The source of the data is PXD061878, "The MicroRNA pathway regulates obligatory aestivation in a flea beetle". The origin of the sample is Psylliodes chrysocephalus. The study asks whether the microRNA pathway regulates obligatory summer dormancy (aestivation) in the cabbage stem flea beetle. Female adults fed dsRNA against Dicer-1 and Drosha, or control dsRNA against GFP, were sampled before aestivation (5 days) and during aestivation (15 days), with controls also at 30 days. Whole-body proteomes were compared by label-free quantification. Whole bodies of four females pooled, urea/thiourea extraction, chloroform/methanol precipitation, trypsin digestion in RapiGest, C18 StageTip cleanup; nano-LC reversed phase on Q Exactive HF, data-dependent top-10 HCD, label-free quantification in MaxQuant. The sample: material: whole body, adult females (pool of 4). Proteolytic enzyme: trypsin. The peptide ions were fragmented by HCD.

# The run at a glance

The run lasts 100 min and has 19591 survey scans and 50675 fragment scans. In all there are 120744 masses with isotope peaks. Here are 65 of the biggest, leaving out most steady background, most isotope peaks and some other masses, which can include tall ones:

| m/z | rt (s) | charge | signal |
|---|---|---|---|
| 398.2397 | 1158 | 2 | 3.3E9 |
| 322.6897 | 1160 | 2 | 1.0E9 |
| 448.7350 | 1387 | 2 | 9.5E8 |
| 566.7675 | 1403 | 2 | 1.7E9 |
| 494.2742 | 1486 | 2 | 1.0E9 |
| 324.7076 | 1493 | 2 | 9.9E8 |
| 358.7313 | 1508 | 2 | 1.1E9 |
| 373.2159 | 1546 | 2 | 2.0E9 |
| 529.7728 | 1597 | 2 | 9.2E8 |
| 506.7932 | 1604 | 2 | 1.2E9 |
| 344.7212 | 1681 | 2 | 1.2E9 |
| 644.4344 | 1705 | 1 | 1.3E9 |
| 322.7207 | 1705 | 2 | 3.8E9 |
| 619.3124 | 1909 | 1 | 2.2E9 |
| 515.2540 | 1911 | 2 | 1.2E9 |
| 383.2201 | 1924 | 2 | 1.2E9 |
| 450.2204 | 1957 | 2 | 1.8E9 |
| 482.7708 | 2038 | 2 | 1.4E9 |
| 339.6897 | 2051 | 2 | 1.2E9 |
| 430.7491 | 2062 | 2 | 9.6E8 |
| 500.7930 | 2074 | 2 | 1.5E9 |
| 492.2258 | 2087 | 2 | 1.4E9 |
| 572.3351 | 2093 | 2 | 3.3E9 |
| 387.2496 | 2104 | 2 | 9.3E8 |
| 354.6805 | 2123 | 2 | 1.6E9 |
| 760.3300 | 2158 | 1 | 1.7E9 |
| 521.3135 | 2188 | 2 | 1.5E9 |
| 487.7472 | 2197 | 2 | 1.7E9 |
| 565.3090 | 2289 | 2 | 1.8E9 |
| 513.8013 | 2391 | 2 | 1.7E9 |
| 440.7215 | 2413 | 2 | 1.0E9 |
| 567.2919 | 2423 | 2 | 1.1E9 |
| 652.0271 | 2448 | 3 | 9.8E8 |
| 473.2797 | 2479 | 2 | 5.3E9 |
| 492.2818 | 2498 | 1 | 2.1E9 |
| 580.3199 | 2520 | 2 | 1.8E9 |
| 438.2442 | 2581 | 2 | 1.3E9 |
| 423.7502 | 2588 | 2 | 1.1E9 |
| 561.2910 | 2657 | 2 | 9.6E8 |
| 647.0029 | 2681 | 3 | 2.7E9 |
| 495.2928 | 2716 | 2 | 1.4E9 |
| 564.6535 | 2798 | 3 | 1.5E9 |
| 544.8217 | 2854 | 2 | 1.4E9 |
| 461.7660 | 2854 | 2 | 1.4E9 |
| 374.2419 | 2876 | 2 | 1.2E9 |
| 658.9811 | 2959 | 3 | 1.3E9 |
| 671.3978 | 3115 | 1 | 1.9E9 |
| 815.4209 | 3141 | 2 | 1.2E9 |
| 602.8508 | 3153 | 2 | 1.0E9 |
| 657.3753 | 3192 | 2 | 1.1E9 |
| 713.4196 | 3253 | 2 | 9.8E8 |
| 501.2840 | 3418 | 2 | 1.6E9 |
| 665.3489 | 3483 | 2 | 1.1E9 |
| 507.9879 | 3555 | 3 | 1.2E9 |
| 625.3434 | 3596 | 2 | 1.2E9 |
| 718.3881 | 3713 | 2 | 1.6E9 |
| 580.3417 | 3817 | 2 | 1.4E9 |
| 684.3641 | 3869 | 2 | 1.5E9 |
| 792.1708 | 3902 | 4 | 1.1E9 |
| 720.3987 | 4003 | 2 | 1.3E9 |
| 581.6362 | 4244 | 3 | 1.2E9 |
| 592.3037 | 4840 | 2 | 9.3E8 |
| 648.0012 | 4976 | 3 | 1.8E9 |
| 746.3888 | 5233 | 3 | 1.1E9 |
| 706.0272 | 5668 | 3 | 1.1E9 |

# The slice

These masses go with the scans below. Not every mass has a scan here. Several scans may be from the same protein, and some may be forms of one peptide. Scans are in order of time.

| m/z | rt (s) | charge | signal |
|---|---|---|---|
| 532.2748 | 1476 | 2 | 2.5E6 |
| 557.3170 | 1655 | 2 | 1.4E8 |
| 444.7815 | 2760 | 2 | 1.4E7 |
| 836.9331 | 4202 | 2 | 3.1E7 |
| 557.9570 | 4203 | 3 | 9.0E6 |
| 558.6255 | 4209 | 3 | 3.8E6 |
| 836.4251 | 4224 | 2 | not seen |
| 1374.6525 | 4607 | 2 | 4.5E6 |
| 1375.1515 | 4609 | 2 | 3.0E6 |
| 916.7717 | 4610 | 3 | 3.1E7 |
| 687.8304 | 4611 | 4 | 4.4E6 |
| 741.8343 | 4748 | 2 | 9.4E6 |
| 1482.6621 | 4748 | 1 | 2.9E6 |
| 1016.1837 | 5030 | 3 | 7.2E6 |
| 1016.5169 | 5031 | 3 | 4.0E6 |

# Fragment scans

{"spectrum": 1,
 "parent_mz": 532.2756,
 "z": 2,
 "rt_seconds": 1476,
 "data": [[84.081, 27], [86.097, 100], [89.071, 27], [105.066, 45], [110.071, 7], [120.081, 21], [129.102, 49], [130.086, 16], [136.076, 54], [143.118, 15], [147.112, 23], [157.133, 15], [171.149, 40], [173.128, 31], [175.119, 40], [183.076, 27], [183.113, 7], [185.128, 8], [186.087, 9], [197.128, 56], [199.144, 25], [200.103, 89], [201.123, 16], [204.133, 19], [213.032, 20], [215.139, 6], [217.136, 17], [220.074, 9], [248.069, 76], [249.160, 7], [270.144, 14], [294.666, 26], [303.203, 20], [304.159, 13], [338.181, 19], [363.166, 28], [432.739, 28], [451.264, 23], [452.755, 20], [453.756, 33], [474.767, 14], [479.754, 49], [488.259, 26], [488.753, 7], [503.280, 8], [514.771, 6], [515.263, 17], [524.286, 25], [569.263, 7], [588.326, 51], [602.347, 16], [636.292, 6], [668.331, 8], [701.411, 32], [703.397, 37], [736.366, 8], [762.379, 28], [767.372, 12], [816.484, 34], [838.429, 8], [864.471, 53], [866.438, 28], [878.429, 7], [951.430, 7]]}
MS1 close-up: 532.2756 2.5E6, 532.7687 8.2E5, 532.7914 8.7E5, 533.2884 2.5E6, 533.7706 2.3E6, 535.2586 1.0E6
Matched peaks: 147.11 -> y_1+, 204.13 -> y_2+, 303.20 -> y_3+, 503.28 -> y_5+, 602.35 -> y_6+, 703.40 -> y_7+, 816.48 -> y_8+, 488.75 -> y_9++, 248.07 -> b_2+, 129.10 -> y_1-H2O+, 130.09 -> y_1-NH3+, 479.75 -> y_9-H2O++, 220.07 -> a_2+, 84.08 -> K-NH3 immonium, 86.10 -> L/I immonium
Plausible peptides:
1. SC[+57.0215]LTVAEVGK (confidence 0.99)

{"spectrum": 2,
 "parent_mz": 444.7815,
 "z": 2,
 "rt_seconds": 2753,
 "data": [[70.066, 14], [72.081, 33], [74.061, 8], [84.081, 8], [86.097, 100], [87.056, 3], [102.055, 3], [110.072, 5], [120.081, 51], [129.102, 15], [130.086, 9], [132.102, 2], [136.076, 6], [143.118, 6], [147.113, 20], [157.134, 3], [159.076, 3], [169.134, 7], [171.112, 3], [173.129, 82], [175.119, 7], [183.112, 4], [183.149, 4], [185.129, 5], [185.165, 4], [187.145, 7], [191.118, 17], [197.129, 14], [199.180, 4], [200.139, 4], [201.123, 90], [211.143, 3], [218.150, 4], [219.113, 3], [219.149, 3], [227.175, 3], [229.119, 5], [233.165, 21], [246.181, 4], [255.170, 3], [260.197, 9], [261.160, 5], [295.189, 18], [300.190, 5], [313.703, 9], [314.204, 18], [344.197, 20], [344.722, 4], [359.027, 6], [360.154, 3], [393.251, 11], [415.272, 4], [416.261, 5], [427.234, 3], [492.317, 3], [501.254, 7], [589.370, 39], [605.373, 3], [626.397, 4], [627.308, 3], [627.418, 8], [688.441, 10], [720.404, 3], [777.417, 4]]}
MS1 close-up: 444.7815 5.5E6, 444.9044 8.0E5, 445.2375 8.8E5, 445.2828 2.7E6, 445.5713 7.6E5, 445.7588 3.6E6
Matched peaks: 147.11 -> y_1+, 246.18 -> y_2+, 393.25 -> y_3+, 492.32 -> y_4+, 589.37 -> y_5+, 295.19 -> y_5++, 688.44 -> y_6+, 344.72 -> y_6++, 201.12 -> b_2+, 300.19 -> b_3+, 129.10 -> y_1-H2O+, 130.09 -> y_1-NH3+, 183.11 -> b_2-H2O+, 173.13 -> a_2+, 169.13 -> internal-VP-CO, 197.13 -> internal-VP, 344.20 -> internal-PVF, 70.07 -> P immonium, 72.08 -> V immonium, 84.08 -> K-NH3 immonium, 86.10 -> L/I immonium, 120.08 -> F immonium
Plausible peptides:
1. SLVPVFVK (confidence 0.99)

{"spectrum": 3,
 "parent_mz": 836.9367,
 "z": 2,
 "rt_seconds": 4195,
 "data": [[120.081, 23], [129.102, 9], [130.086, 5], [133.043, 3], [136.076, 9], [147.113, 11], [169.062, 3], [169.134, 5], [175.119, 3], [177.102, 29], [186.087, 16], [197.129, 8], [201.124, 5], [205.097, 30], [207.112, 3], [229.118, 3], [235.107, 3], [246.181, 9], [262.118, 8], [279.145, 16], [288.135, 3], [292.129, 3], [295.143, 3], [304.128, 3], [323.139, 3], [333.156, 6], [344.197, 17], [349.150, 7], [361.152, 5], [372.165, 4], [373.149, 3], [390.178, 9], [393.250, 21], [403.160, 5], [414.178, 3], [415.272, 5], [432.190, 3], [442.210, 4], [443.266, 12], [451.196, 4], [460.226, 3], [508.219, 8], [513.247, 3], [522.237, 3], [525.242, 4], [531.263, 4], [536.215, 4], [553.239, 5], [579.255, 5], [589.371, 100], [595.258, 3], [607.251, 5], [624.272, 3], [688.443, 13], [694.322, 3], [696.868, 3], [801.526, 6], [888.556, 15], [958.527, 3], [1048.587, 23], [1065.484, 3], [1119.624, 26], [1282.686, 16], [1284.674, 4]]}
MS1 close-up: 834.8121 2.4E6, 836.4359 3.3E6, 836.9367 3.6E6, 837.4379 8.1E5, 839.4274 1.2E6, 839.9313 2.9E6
Matched peaks: 147.11 -> y_1+, 246.18 -> y_2+, 393.25 -> y_3+, 589.37 -> y_5+, 688.44 -> y_6+, 801.53 -> y_7+, 888.56 -> y_8+, 1048.59 -> y_9+, 1119.62 -> y_10+, 1282.69 -> y_11+, 205.10 -> b_2+, 262.12 -> b_3+, 390.18 -> b_4+, 553.24 -> b_5+, 624.27 -> b_6+, 129.10 -> y_1-H2O+, 130.09 -> y_1-NH3+, 696.87 -> y_12-H2O++, 372.17 -> b_4-H2O+, 373.15 -> b_4-NH3+, 536.22 -> b_5-NH3+, 607.25 -> b_6-NH3+, 1065.48 -> b_10-H2O+, 177.10 -> a_2+, 525.24 -> a_5+, 169.13 -> internal-VP-CO, 186.09 -> internal-GQ, 197.13 -> internal-VP, 201.12 -> internal-SL, 207.11 -> internal-YA-CO, 235.11 -> internal-YA, 292.13 -> internal-QY, 333.16 -> internal-FGQ, 344.20 -> internal-PVF, 349.15 -> internal-GQY, 361.15 -> internal-C[+57.0215]SL, 432.19 -> internal-AC[+57.0215]SL, 443.27 -> internal-VPVF, 460.23 -> internal-C[+57.0215]SLV, 120.08 -> F immonium, 133.04 -> C(cam) immonium, 136.08 -> Y immonium
Plausible peptides:
1. GFGQYAC[+57.0215]SLVPVFVK with an M+1 precursor (confidence 0.99)

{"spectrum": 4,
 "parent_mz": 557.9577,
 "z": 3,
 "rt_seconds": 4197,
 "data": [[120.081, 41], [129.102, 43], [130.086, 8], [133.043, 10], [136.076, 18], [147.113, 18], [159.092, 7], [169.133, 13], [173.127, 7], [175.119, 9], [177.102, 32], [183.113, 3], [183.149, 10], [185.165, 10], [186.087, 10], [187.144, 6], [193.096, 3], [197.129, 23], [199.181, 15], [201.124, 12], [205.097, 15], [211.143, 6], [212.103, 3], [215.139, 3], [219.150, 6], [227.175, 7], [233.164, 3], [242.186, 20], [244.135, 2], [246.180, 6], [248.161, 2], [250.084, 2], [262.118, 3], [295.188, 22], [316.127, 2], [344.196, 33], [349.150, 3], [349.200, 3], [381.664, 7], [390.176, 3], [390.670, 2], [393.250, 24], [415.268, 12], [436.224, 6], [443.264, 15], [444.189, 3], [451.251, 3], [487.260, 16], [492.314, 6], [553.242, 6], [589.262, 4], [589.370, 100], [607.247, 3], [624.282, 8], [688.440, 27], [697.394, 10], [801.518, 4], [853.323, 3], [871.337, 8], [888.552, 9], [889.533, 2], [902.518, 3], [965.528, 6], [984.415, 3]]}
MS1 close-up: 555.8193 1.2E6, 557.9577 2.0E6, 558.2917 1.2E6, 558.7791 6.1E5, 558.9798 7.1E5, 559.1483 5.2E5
Compared with scan 2, this peptide measures about 783.30 Da heavier. The peaks in common include scan 2's y_1+, y_2+, y_3+, y_4+, y_5+, y_5++ and y_6+. Shifted by that mass: that scan's b_2+ to 984.42 (b_9+ here).
Matched peaks: 147.11 -> y_1+, 246.18 -> y_2+, 393.25 -> y_3+, 197.13 -> y_3++, 492.31 -> y_4+, 589.37 -> y_5+, 295.19 -> y_5++, 688.44 -> y_6+, 801.52 -> y_7+, 888.55 -> y_8+, 205.10 -> b_2+, 262.12 -> b_3+, 390.18 -> b_4+, 553.24 -> b_5+, 624.28 -> b_6+, 871.34 -> b_8+, 984.42 -> b_9+, 129.10 -> y_1-H2O+, 130.09 -> y_1-NH3+, 607.25 -> b_6-NH3+, 853.32 -> b_8-H2O+, 177.10 -> a_2+, 173.13 -> internal-SL-CO, 183.11 -> internal-SL-H2O, 186.09 -> internal-GQ, 201.12 -> internal-SL, 344.20 -> internal-PVF, 349.15 -> internal-GQY, 443.26 -> internal-VPVF, 120.08 -> F immonium, 133.04 -> C(cam) immonium, 136.08 -> Y immonium
Plausible peptides:
1. GFGQYAC[+57.0215]SLVPVFVK (confidence 0.99)

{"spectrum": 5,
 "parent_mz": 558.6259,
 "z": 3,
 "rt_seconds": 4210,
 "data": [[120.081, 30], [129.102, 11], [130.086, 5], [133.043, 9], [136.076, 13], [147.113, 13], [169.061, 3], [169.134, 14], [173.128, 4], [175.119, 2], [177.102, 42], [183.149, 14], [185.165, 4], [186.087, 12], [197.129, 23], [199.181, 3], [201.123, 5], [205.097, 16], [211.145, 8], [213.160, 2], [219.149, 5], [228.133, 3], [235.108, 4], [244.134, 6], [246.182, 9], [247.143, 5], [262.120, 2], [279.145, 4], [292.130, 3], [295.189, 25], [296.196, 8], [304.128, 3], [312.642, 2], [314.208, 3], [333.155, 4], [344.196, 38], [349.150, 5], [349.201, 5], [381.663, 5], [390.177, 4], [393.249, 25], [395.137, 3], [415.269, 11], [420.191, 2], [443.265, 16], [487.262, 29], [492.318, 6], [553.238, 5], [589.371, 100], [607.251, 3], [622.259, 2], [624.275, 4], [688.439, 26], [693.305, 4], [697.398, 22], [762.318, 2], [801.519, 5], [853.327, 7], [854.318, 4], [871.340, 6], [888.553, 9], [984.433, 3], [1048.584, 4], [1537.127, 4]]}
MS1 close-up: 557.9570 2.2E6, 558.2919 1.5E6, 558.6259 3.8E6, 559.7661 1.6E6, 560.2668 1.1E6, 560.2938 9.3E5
Matched peaks: 147.11 -> y_1+, 246.18 -> y_2+, 393.25 -> y_3+, 197.13 -> y_3++, 492.32 -> y_4+, 589.37 -> y_5+, 295.19 -> y_5++, 688.44 -> y_6+, 801.52 -> y_7+, 888.55 -> y_8+, 1048.58 -> y_9+, 205.10 -> b_2+, 262.12 -> b_3+, 390.18 -> b_4+, 553.24 -> b_5+, 624.28 -> b_6+, 871.34 -> b_8+, 129.10 -> y_1-H2O+, 130.09 -> y_1-NH3+, 607.25 -> b_6-NH3+, 853.33 -> b_8-H2O+, 854.32 -> b_8-NH3+, 177.10 -> a_2+, 173.13 -> internal-SL-CO, 185.17 -> internal-LV-CO, 186.09 -> internal-GQ, 201.12 -> internal-SL, 213.16 -> internal-LV, 219.15 -> internal-VF-CO, 235.11 -> internal-YA, 247.14 -> internal-VF, 292.13 -> internal-QY, 296.20 -> internal-VPV, 333.16 -> internal-FGQ, 344.20 -> internal-PVF, 349.15 -> internal-GQY, 395.14 -> internal-YAC[+57.0215], 443.27 -> internal-VPVF, 120.08 -> F immonium, 133.04 -> C(cam) immonium, 136.08 -> Y immonium
Plausible peptides:
1. GFGQYAC[+57.0215]SLVPVFVK with an M+2 precursor (confidence 0.99)

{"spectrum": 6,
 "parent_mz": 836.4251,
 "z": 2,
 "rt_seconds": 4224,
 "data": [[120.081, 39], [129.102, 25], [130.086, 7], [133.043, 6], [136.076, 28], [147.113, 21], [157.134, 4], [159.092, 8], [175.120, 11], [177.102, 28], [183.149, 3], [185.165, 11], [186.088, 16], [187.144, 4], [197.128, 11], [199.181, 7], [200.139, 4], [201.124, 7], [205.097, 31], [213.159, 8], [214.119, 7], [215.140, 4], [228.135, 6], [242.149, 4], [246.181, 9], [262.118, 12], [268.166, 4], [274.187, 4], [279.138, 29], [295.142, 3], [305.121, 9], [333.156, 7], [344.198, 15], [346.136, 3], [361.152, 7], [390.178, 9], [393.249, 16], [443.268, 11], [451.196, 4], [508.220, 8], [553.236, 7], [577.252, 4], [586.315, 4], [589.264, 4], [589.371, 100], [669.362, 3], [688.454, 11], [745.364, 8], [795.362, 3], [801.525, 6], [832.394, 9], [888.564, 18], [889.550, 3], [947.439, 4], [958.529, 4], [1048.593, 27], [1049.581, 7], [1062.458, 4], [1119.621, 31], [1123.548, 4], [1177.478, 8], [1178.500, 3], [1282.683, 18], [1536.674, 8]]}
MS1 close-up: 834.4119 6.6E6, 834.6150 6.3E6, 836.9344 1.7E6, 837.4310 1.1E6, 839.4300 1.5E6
Same neutral mass as scan 4, in a different charge state and at about the same time. Recurring here: scan 4's b_4+, b_5+, y_1+, y_2+, y_3+, y_5+, y_7+ and y_8+.
Matched peaks: 147.11 -> y_1+, 246.18 -> y_2+, 393.25 -> y_3+, 589.37 -> y_5+, 801.53 -> y_7+, 888.56 -> y_8+, 1048.59 -> y_9+, 1119.62 -> y_10+, 1282.68 -> y_11+, 205.10 -> b_2+, 262.12 -> b_3+, 390.18 -> b_4+, 553.24 -> b_5+, 129.10 -> y_1-H2O+, 130.09 -> y_1-NH3+, 177.10 -> a_2+, 185.17 -> internal-LV-CO, 186.09 -> internal-GQ, 197.13 -> internal-VP, 201.12 -> internal-SL, 213.16 -> internal-LV, 333.16 -> internal-FGQ, 344.20 -> internal-PVF, 361.15 -> internal-C[+57.0215]SL, 443.27 -> internal-VPVF, 120.08 -> F immonium, 133.04 -> C(cam) immonium, 136.08 -> Y immonium
Plausible peptides:
1. GFGQYAC[+57.0215]SLVPVFVK (confidence 0.90)

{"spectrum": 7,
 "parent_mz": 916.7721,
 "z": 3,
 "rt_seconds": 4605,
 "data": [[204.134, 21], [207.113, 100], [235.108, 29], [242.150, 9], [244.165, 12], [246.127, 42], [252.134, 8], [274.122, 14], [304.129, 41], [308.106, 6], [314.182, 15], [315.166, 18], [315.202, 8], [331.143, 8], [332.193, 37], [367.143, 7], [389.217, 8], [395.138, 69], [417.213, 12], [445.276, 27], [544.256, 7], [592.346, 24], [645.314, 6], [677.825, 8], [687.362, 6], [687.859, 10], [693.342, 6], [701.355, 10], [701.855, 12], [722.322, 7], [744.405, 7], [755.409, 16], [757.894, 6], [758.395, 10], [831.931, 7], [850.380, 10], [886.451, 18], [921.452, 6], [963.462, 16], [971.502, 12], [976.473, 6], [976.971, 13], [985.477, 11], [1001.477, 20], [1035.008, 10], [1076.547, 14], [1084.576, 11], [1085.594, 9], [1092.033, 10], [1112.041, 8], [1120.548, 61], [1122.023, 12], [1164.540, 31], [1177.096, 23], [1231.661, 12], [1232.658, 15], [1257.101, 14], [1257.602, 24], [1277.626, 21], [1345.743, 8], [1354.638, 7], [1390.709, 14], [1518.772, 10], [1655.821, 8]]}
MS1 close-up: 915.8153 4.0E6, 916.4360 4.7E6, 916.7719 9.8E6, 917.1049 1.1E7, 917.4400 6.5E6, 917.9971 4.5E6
Matched peaks: 204.13 -> y_2+, 332.19 -> y_3+, 445.28 -> y_4+, 592.35 -> y_5+, 755.41 -> y_6+, 886.45 -> y_7+, 1001.48 -> y_8+, 1164.54 -> y_9+, 1277.63 -> y_10+, 1390.71 -> y_11+, 1518.77 -> y_12+, 1655.82 -> y_13+, 921.45 -> y_15++, 985.48 -> y_16++, 1035.01 -> y_17++, 1092.03 -> y_18++, 1120.55 -> y_19++, 1177.10 -> y_20++, 1257.10 -> y_21++, 235.11 -> b_2+, 395.14 -> b_3+, 314.18 -> y_3-H2O+, 315.17 -> y_3-NH3+, 976.47 -> y_16-H2O++, 976.97 -> y_16-NH3++, 1112.04 -> y_19-NH3++, 207.11 -> a_2+, 367.14 -> a_3+, 242.15 -> internal-QL, 246.13 -> internal-C[+57.0215]L-CO, 274.12 -> internal-C[+57.0215]L, 308.11 -> internal-FC[+57.0215], 331.14 -> internal-C[+57.0215]LG, 389.22 -> internal-FIQ, 1257.60 -> y_21++ M+1
Plausible peptides:
1. SFC[+57.0215]LGNVQDAHQLLYDMYFIQGK with an M+1 precursor (confidence 0.99)

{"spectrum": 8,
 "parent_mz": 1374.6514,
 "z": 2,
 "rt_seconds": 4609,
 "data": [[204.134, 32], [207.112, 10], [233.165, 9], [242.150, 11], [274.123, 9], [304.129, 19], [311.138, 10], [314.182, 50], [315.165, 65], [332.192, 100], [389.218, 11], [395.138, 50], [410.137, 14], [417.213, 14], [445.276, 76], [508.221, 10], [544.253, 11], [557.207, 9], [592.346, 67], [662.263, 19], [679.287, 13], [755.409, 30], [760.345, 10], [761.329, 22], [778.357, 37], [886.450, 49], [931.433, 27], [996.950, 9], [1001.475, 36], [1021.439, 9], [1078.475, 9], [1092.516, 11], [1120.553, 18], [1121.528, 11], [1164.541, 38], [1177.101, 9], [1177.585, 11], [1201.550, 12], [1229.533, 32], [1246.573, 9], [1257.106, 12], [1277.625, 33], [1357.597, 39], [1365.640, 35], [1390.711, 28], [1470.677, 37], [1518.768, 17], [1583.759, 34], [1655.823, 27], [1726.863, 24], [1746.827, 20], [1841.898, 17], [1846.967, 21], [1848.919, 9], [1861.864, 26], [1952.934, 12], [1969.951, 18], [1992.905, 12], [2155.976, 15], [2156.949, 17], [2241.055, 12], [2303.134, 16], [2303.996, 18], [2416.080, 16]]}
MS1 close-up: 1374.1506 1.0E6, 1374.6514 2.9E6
Matched peaks: 204.13 -> y_2+, 332.19 -> y_3+, 445.28 -> y_4+, 592.35 -> y_5+, 755.41 -> y_6+, 886.45 -> y_7+, 1001.48 -> y_8+, 1164.54 -> y_9+, 1277.63 -> y_10+, 1390.71 -> y_11+, 1518.77 -> y_12+, 1655.82 -> y_13+, 1726.86 -> y_14+, 1841.90 -> y_15+, 1969.95 -> y_16+, 1120.55 -> y_19++, 1177.10 -> y_20++, 1257.11 -> y_21++, 395.14 -> b_3+, 508.22 -> b_4+, 679.29 -> b_6+, 778.36 -> b_7+, 1021.44 -> b_9+, 1229.53 -> b_11+, 1357.60 -> b_12+, 1470.68 -> b_13+, 1583.76 -> b_14+, 1746.83 -> b_15+, 1861.86 -> b_16+, 931.43 -> b_16++, 1992.91 -> b_17+, 996.95 -> b_17++, 2155.98 -> b_18+, 1078.48 -> b_18++, 314.18 -> y_3-H2O+, 315.17 -> y_3-NH3+, 1952.93 -> y_16-NH3+, 662.26 -> b_6-NH3+, 760.35 -> b_7-H2O+, 761.33 -> b_7-NH3+, 207.11 -> a_2+, 1201.55 -> a_11+, 1365.64 -> parent-NH3++, 242.15 -> internal-QL, 274.12 -> internal-C[+57.0215]L, 311.14 -> internal-YF, 389.22 -> internal-FIQ, 410.14 -> internal-YDM, 557.21 -> internal-DMYF
Plausible peptides:
1. SFC[+57.0215]LGNVQDAHQLLYDMYFIQGK with an M+1 precursor (confidence 0.99)

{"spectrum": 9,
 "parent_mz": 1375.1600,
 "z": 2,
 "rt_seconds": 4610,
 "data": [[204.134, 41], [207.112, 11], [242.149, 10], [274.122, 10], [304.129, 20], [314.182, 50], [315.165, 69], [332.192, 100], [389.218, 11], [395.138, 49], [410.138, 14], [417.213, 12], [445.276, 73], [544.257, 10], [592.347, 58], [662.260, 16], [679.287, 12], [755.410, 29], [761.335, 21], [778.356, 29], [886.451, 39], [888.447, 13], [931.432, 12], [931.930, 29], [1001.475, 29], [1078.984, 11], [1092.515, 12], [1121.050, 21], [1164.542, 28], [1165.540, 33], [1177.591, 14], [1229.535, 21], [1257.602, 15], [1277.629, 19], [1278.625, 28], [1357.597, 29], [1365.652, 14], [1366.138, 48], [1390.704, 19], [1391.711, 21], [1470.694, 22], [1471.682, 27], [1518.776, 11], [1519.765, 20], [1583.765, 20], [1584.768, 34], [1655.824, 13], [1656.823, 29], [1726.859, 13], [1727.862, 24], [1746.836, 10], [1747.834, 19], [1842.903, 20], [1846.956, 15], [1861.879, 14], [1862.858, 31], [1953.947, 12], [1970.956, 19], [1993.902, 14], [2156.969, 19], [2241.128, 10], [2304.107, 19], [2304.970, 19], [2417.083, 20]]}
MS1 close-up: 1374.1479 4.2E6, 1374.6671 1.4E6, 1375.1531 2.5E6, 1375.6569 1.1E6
Matched peaks: 204.13 -> y_2+, 332.19 -> y_3+, 445.28 -> y_4+, 592.35 -> y_5+, 755.41 -> y_6+, 886.45 -> y_7+, 1001.48 -> y_8+, 1164.54 -> y_9+, 1277.63 -> y_10+, 1390.70 -> y_11+, 1518.78 -> y_12+, 1655.82 -> y_13+, 1726.86 -> y_14+, 395.14 -> b_3+, 679.29 -> b_6+, 778.36 -> b_7+, 1229.54 -> b_11+, 1357.60 -> b_12+, 1470.69 -> b_13+, 1583.77 -> b_14+, 1746.84 -> b_15+, 1861.88 -> b_16+, 931.43 -> b_16++, 314.18 -> y_3-H2O+, 315.17 -> y_3-NH3+, 662.26 -> b_6-NH3+, 761.34 -> b_7-NH3+, 207.11 -> a_2+, 1365.65 -> parent-NH3++, 242.15 -> internal-QL, 274.12 -> internal-C[+57.0215]L, 389.22 -> internal-FIQ, 410.14 -> internal-YDM, 931.93 -> b_16++ M+1, 1165.54 -> y_9+ M+1, 1278.63 -> y_10+ M+1, 1391.71 -> y_11+ M+1, 1584.77 -> b_14+ M+1, 1656.82 -> y_13+ M+1, 1727.86 -> y_14+ M+1, 1747.83 -> b_15+ M+1
Plausible peptides:
1. SFC[+57.0215]LGNVQDAHQLLYDMYFIQGK with an M+2 precursor (confidence 0.98)

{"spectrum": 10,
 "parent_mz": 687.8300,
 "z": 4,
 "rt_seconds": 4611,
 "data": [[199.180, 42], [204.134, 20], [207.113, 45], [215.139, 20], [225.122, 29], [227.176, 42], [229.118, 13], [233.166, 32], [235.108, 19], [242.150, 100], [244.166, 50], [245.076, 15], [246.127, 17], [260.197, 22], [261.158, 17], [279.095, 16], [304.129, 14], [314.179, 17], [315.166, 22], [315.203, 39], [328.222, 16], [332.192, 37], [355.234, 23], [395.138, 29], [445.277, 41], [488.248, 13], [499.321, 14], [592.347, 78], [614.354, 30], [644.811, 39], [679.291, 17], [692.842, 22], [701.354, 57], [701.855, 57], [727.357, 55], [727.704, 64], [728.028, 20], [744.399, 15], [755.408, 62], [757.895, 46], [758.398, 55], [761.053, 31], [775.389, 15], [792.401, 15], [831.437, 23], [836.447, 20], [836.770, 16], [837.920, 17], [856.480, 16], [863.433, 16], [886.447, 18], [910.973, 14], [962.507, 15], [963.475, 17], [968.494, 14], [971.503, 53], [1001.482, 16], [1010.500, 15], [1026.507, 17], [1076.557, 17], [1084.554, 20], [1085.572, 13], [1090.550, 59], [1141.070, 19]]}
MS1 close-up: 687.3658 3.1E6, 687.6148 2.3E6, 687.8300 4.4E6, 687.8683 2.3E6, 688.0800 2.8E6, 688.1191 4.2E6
Matched peaks: 204.13 -> y_2+, 332.19 -> y_3+, 445.28 -> y_4+, 592.35 -> y_5+, 755.41 -> y_6+, 886.45 -> y_7+, 1001.48 -> y_8+, 235.11 -> b_2+, 395.14 -> b_3+, 679.29 -> b_6+, 314.18 -> y_3-H2O+, 315.17 -> y_3-NH3+, 1026.51 -> y_17-NH3++, 207.11 -> a_2+, 355.23 -> internal-QLL
Plausible peptides:
1. SFC[+57.0215]LGNVQDAHQLLYDMYFIQGK with an M+1 precursor (confidence 0.98)

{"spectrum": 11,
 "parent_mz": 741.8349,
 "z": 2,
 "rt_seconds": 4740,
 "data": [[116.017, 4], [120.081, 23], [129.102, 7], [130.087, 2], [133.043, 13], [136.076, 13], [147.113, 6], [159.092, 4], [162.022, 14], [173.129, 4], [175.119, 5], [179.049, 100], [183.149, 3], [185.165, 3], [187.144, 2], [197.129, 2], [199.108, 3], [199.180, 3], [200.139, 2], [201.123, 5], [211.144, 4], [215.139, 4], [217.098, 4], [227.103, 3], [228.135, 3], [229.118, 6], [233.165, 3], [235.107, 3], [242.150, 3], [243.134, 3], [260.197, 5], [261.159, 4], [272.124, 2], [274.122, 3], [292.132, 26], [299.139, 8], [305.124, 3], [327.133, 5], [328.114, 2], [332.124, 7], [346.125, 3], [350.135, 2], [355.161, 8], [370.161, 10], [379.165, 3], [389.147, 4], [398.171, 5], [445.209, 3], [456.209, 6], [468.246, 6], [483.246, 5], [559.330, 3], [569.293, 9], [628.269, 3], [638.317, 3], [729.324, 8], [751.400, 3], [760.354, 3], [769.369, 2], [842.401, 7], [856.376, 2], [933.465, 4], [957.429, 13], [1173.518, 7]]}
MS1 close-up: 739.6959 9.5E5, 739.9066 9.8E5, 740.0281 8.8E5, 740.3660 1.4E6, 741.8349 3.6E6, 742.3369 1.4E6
Matched peaks: 179.05 -> y_1+, 292.13 -> y_2+, 379.17 -> y_3+, 199.11 -> b_2+, 456.21 -> b_4+, 569.29 -> b_5+, 729.32 -> b_6+, 842.40 -> b_7+, 957.43 -> b_8+, 274.12 -> y_2-H2O+, 1173.52 -> b_10-H2O+, 173.13 -> internal-SL-CO, 201.12 -> internal-SL, 217.10 -> internal-FS-H2O, 227.10 -> internal-PE, 229.12 -> internal-ID, 235.11 -> internal-FS, 242.15 -> internal-QL, 332.12 -> internal-DFS-H2O, 350.14 -> internal-DFS, 355.16 -> internal-PEQ, 389.15 -> internal-C[+57.0215]ID, 468.25 -> internal-PEQL, 120.08 -> F immonium, 133.04 -> C(cam) immonium
Plausible peptides:
1. TPEQLC[+57.0215]IDFSLC[+57.0215] (confidence 0.99)

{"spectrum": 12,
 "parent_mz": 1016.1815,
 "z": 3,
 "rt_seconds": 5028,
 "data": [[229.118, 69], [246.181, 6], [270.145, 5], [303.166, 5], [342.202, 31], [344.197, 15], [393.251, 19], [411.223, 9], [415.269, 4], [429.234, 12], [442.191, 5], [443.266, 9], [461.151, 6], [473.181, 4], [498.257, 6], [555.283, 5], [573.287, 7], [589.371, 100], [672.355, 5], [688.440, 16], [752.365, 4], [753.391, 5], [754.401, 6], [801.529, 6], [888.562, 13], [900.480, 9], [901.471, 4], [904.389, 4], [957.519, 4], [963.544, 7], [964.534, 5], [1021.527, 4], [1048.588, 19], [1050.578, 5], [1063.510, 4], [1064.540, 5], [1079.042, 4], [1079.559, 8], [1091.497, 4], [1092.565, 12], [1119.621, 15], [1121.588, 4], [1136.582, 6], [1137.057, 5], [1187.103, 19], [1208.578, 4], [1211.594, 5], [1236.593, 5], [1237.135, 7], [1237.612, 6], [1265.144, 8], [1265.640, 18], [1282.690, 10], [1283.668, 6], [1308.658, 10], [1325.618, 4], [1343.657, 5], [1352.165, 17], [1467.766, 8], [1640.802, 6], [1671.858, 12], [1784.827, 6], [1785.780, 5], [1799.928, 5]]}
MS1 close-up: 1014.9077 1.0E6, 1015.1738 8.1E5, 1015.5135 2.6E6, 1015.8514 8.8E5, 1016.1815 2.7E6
Matched peaks: 246.18 -> y_2+, 393.25 -> y_3+, 589.37 -> y_5+, 688.44 -> y_6+, 801.53 -> y_7+, 888.56 -> y_8+, 1048.59 -> y_9+, 1119.62 -> y_10+, 1282.69 -> y_11+, 1467.77 -> y_13+, 1671.86 -> y_15+, 1799.93 -> y_16+, 900.48 -> y_16++, 1079.04 -> y_19++, 1136.58 -> y_20++, 1187.10 -> y_21++, 1265.14 -> y_23++, 1308.66 -> y_24++, 1352.17 -> y_25++, 229.12 -> b_2+, 342.20 -> b_3+, 429.23 -> b_4+, 573.29 -> b_6+, 672.36 -> b_7+, 1343.66 -> y_25-NH3++, 411.22 -> b_4-H2O+, 498.26 -> b_5-H2O+, 555.28 -> b_6-H2O+, 344.20 -> internal-PVF, 443.27 -> internal-VPVF, 461.15 -> internal-TDDE, 1265.64 -> y_23++ M+1
Plausible peptides:
1. DILSSGVTDDEIKGFGQYAC[+57.0215]SLVPVFVK with an M+2 precursor (confidence 0.99)

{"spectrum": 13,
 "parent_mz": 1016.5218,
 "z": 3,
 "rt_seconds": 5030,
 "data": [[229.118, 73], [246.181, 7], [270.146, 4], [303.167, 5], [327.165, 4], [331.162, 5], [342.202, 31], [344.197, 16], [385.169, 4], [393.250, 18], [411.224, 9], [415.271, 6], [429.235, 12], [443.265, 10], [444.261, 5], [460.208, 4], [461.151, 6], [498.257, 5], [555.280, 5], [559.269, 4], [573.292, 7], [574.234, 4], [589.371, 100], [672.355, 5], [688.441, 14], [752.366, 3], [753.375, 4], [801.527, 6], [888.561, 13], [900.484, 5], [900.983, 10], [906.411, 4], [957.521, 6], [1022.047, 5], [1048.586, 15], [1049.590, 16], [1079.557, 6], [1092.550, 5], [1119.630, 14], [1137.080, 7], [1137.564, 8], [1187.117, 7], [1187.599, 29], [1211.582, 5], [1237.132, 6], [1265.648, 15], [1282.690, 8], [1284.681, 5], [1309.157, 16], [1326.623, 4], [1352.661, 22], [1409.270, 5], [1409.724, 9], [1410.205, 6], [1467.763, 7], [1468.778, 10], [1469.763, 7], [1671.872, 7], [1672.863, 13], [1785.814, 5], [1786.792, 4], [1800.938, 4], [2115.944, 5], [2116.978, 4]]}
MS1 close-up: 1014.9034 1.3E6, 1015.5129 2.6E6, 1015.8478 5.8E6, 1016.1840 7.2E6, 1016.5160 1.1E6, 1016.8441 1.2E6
Matched peaks: 246.18 -> y_2+, 393.25 -> y_3+, 589.37 -> y_5+, 688.44 -> y_6+, 801.53 -> y_7+, 888.56 -> y_8+, 1048.59 -> y_9+, 1119.63 -> y_10+, 1282.69 -> y_11+, 1468.78 -> y_13+, 1672.86 -> y_15+, 1800.94 -> y_16+, 900.98 -> y_16++, 957.52 -> y_17++, 1022.05 -> y_18++, 1079.56 -> y_19++, 1137.08 -> y_20++, 1187.60 -> y_21++, 1237.13 -> y_22++, 1265.65 -> y_23++, 1309.16 -> y_24++, 1352.66 -> y_25++, 229.12 -> b_2+, 342.20 -> b_3+, 429.24 -> b_4+, 573.29 -> b_6+, 672.36 -> b_7+, 411.22 -> b_4-H2O+, 498.26 -> b_5-H2O+, 555.28 -> b_6-H2O+, 331.16 -> internal-SSGV, 344.20 -> internal-PVF, 443.27 -> internal-VPVF, 461.15 -> internal-TDDE, 1049.59 -> y_9+ M+1
Plausible peptides:
1. DILSSGVTDDEIKGFGQ[+0.9840]YAC[+57.0215]SLVPVFVK with an M+2 precursor (confidence 0.90)

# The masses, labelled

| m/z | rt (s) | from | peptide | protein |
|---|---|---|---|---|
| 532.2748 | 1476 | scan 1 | SC[+57.0215]LTVAEVGK | Saposin B-type domain-containing protein (A0A9P0G9G7) |
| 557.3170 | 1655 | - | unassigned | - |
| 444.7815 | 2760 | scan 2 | SLVPVFVK | Saposin B-type domain-containing protein (A0A9P0G9G7) |
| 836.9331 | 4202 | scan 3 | GFGQYAC[+57.0215]SLVPVFVK with an M+1 precursor | Saposin B-type domain-containing protein (A0A9P0G9G7) |
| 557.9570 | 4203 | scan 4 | GFGQYAC[+57.0215]SLVPVFVK | Saposin B-type domain-containing protein (A0A9P0G9G7) |
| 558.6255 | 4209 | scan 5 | GFGQYAC[+57.0215]SLVPVFVK with an M+2 precursor | Saposin B-type domain-containing protein (A0A9P0G9G7) |
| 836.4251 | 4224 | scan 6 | GFGQYAC[+57.0215]SLVPVFVK | Saposin B-type domain-containing protein (A0A9P0G9G7) |
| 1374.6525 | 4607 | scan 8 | SFC[+57.0215]LGNVQDAHQLLYDMYFIQGK with an M+1 precursor | Saposin B-type domain-containing protein (A0A9P0G9G7) |
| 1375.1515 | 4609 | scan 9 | SFC[+57.0215]LGNVQDAHQLLYDMYFIQGK with an M+2 precursor | Saposin B-type domain-containing protein (A0A9P0G9G7) |
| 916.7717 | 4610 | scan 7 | SFC[+57.0215]LGNVQDAHQLLYDMYFIQGK with an M+1 precursor | Saposin B-type domain-containing protein (A0A9P0G9G7) |
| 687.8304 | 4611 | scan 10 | SFC[+57.0215]LGNVQDAHQLLYDMYFIQGK with an M+1 precursor | Saposin B-type domain-containing protein (A0A9P0G9G7) |
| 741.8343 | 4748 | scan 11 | TPEQLC[+57.0215]IDFSLC[+57.0215] | Saposin B-type domain-containing protein (A0A9P0G9G7) |
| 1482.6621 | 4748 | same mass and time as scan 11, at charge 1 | TPEQLC[+57.0215]IDFSLC[+57.0215] | Saposin B-type domain-containing protein (A0A9P0G9G7) |
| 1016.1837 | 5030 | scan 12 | DILSSGVTDDEIKGFGQYAC[+57.0215]SLVPVFVK with an M+2 precursor | Saposin B-type domain-containing protein (A0A9P0G9G7) |
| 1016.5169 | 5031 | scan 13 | DILSSGVTDDEIKGFGQ[+0.9840]YAC[+57.0215]SLVPVFVK with an M+2 precursor | Saposin B-type domain-containing protein (A0A9P0G9G7) |

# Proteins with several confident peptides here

- Scans 1, 2, 3, 4, 5, 6, 7, 8, 9, 10, 11, 12 and 13: 6 peptides of Saposin B-type domain-containing protein (PSYICH_LOCUS3014, A0A9P0G9G7). These scans cover residues 27-99 of its 99 residues.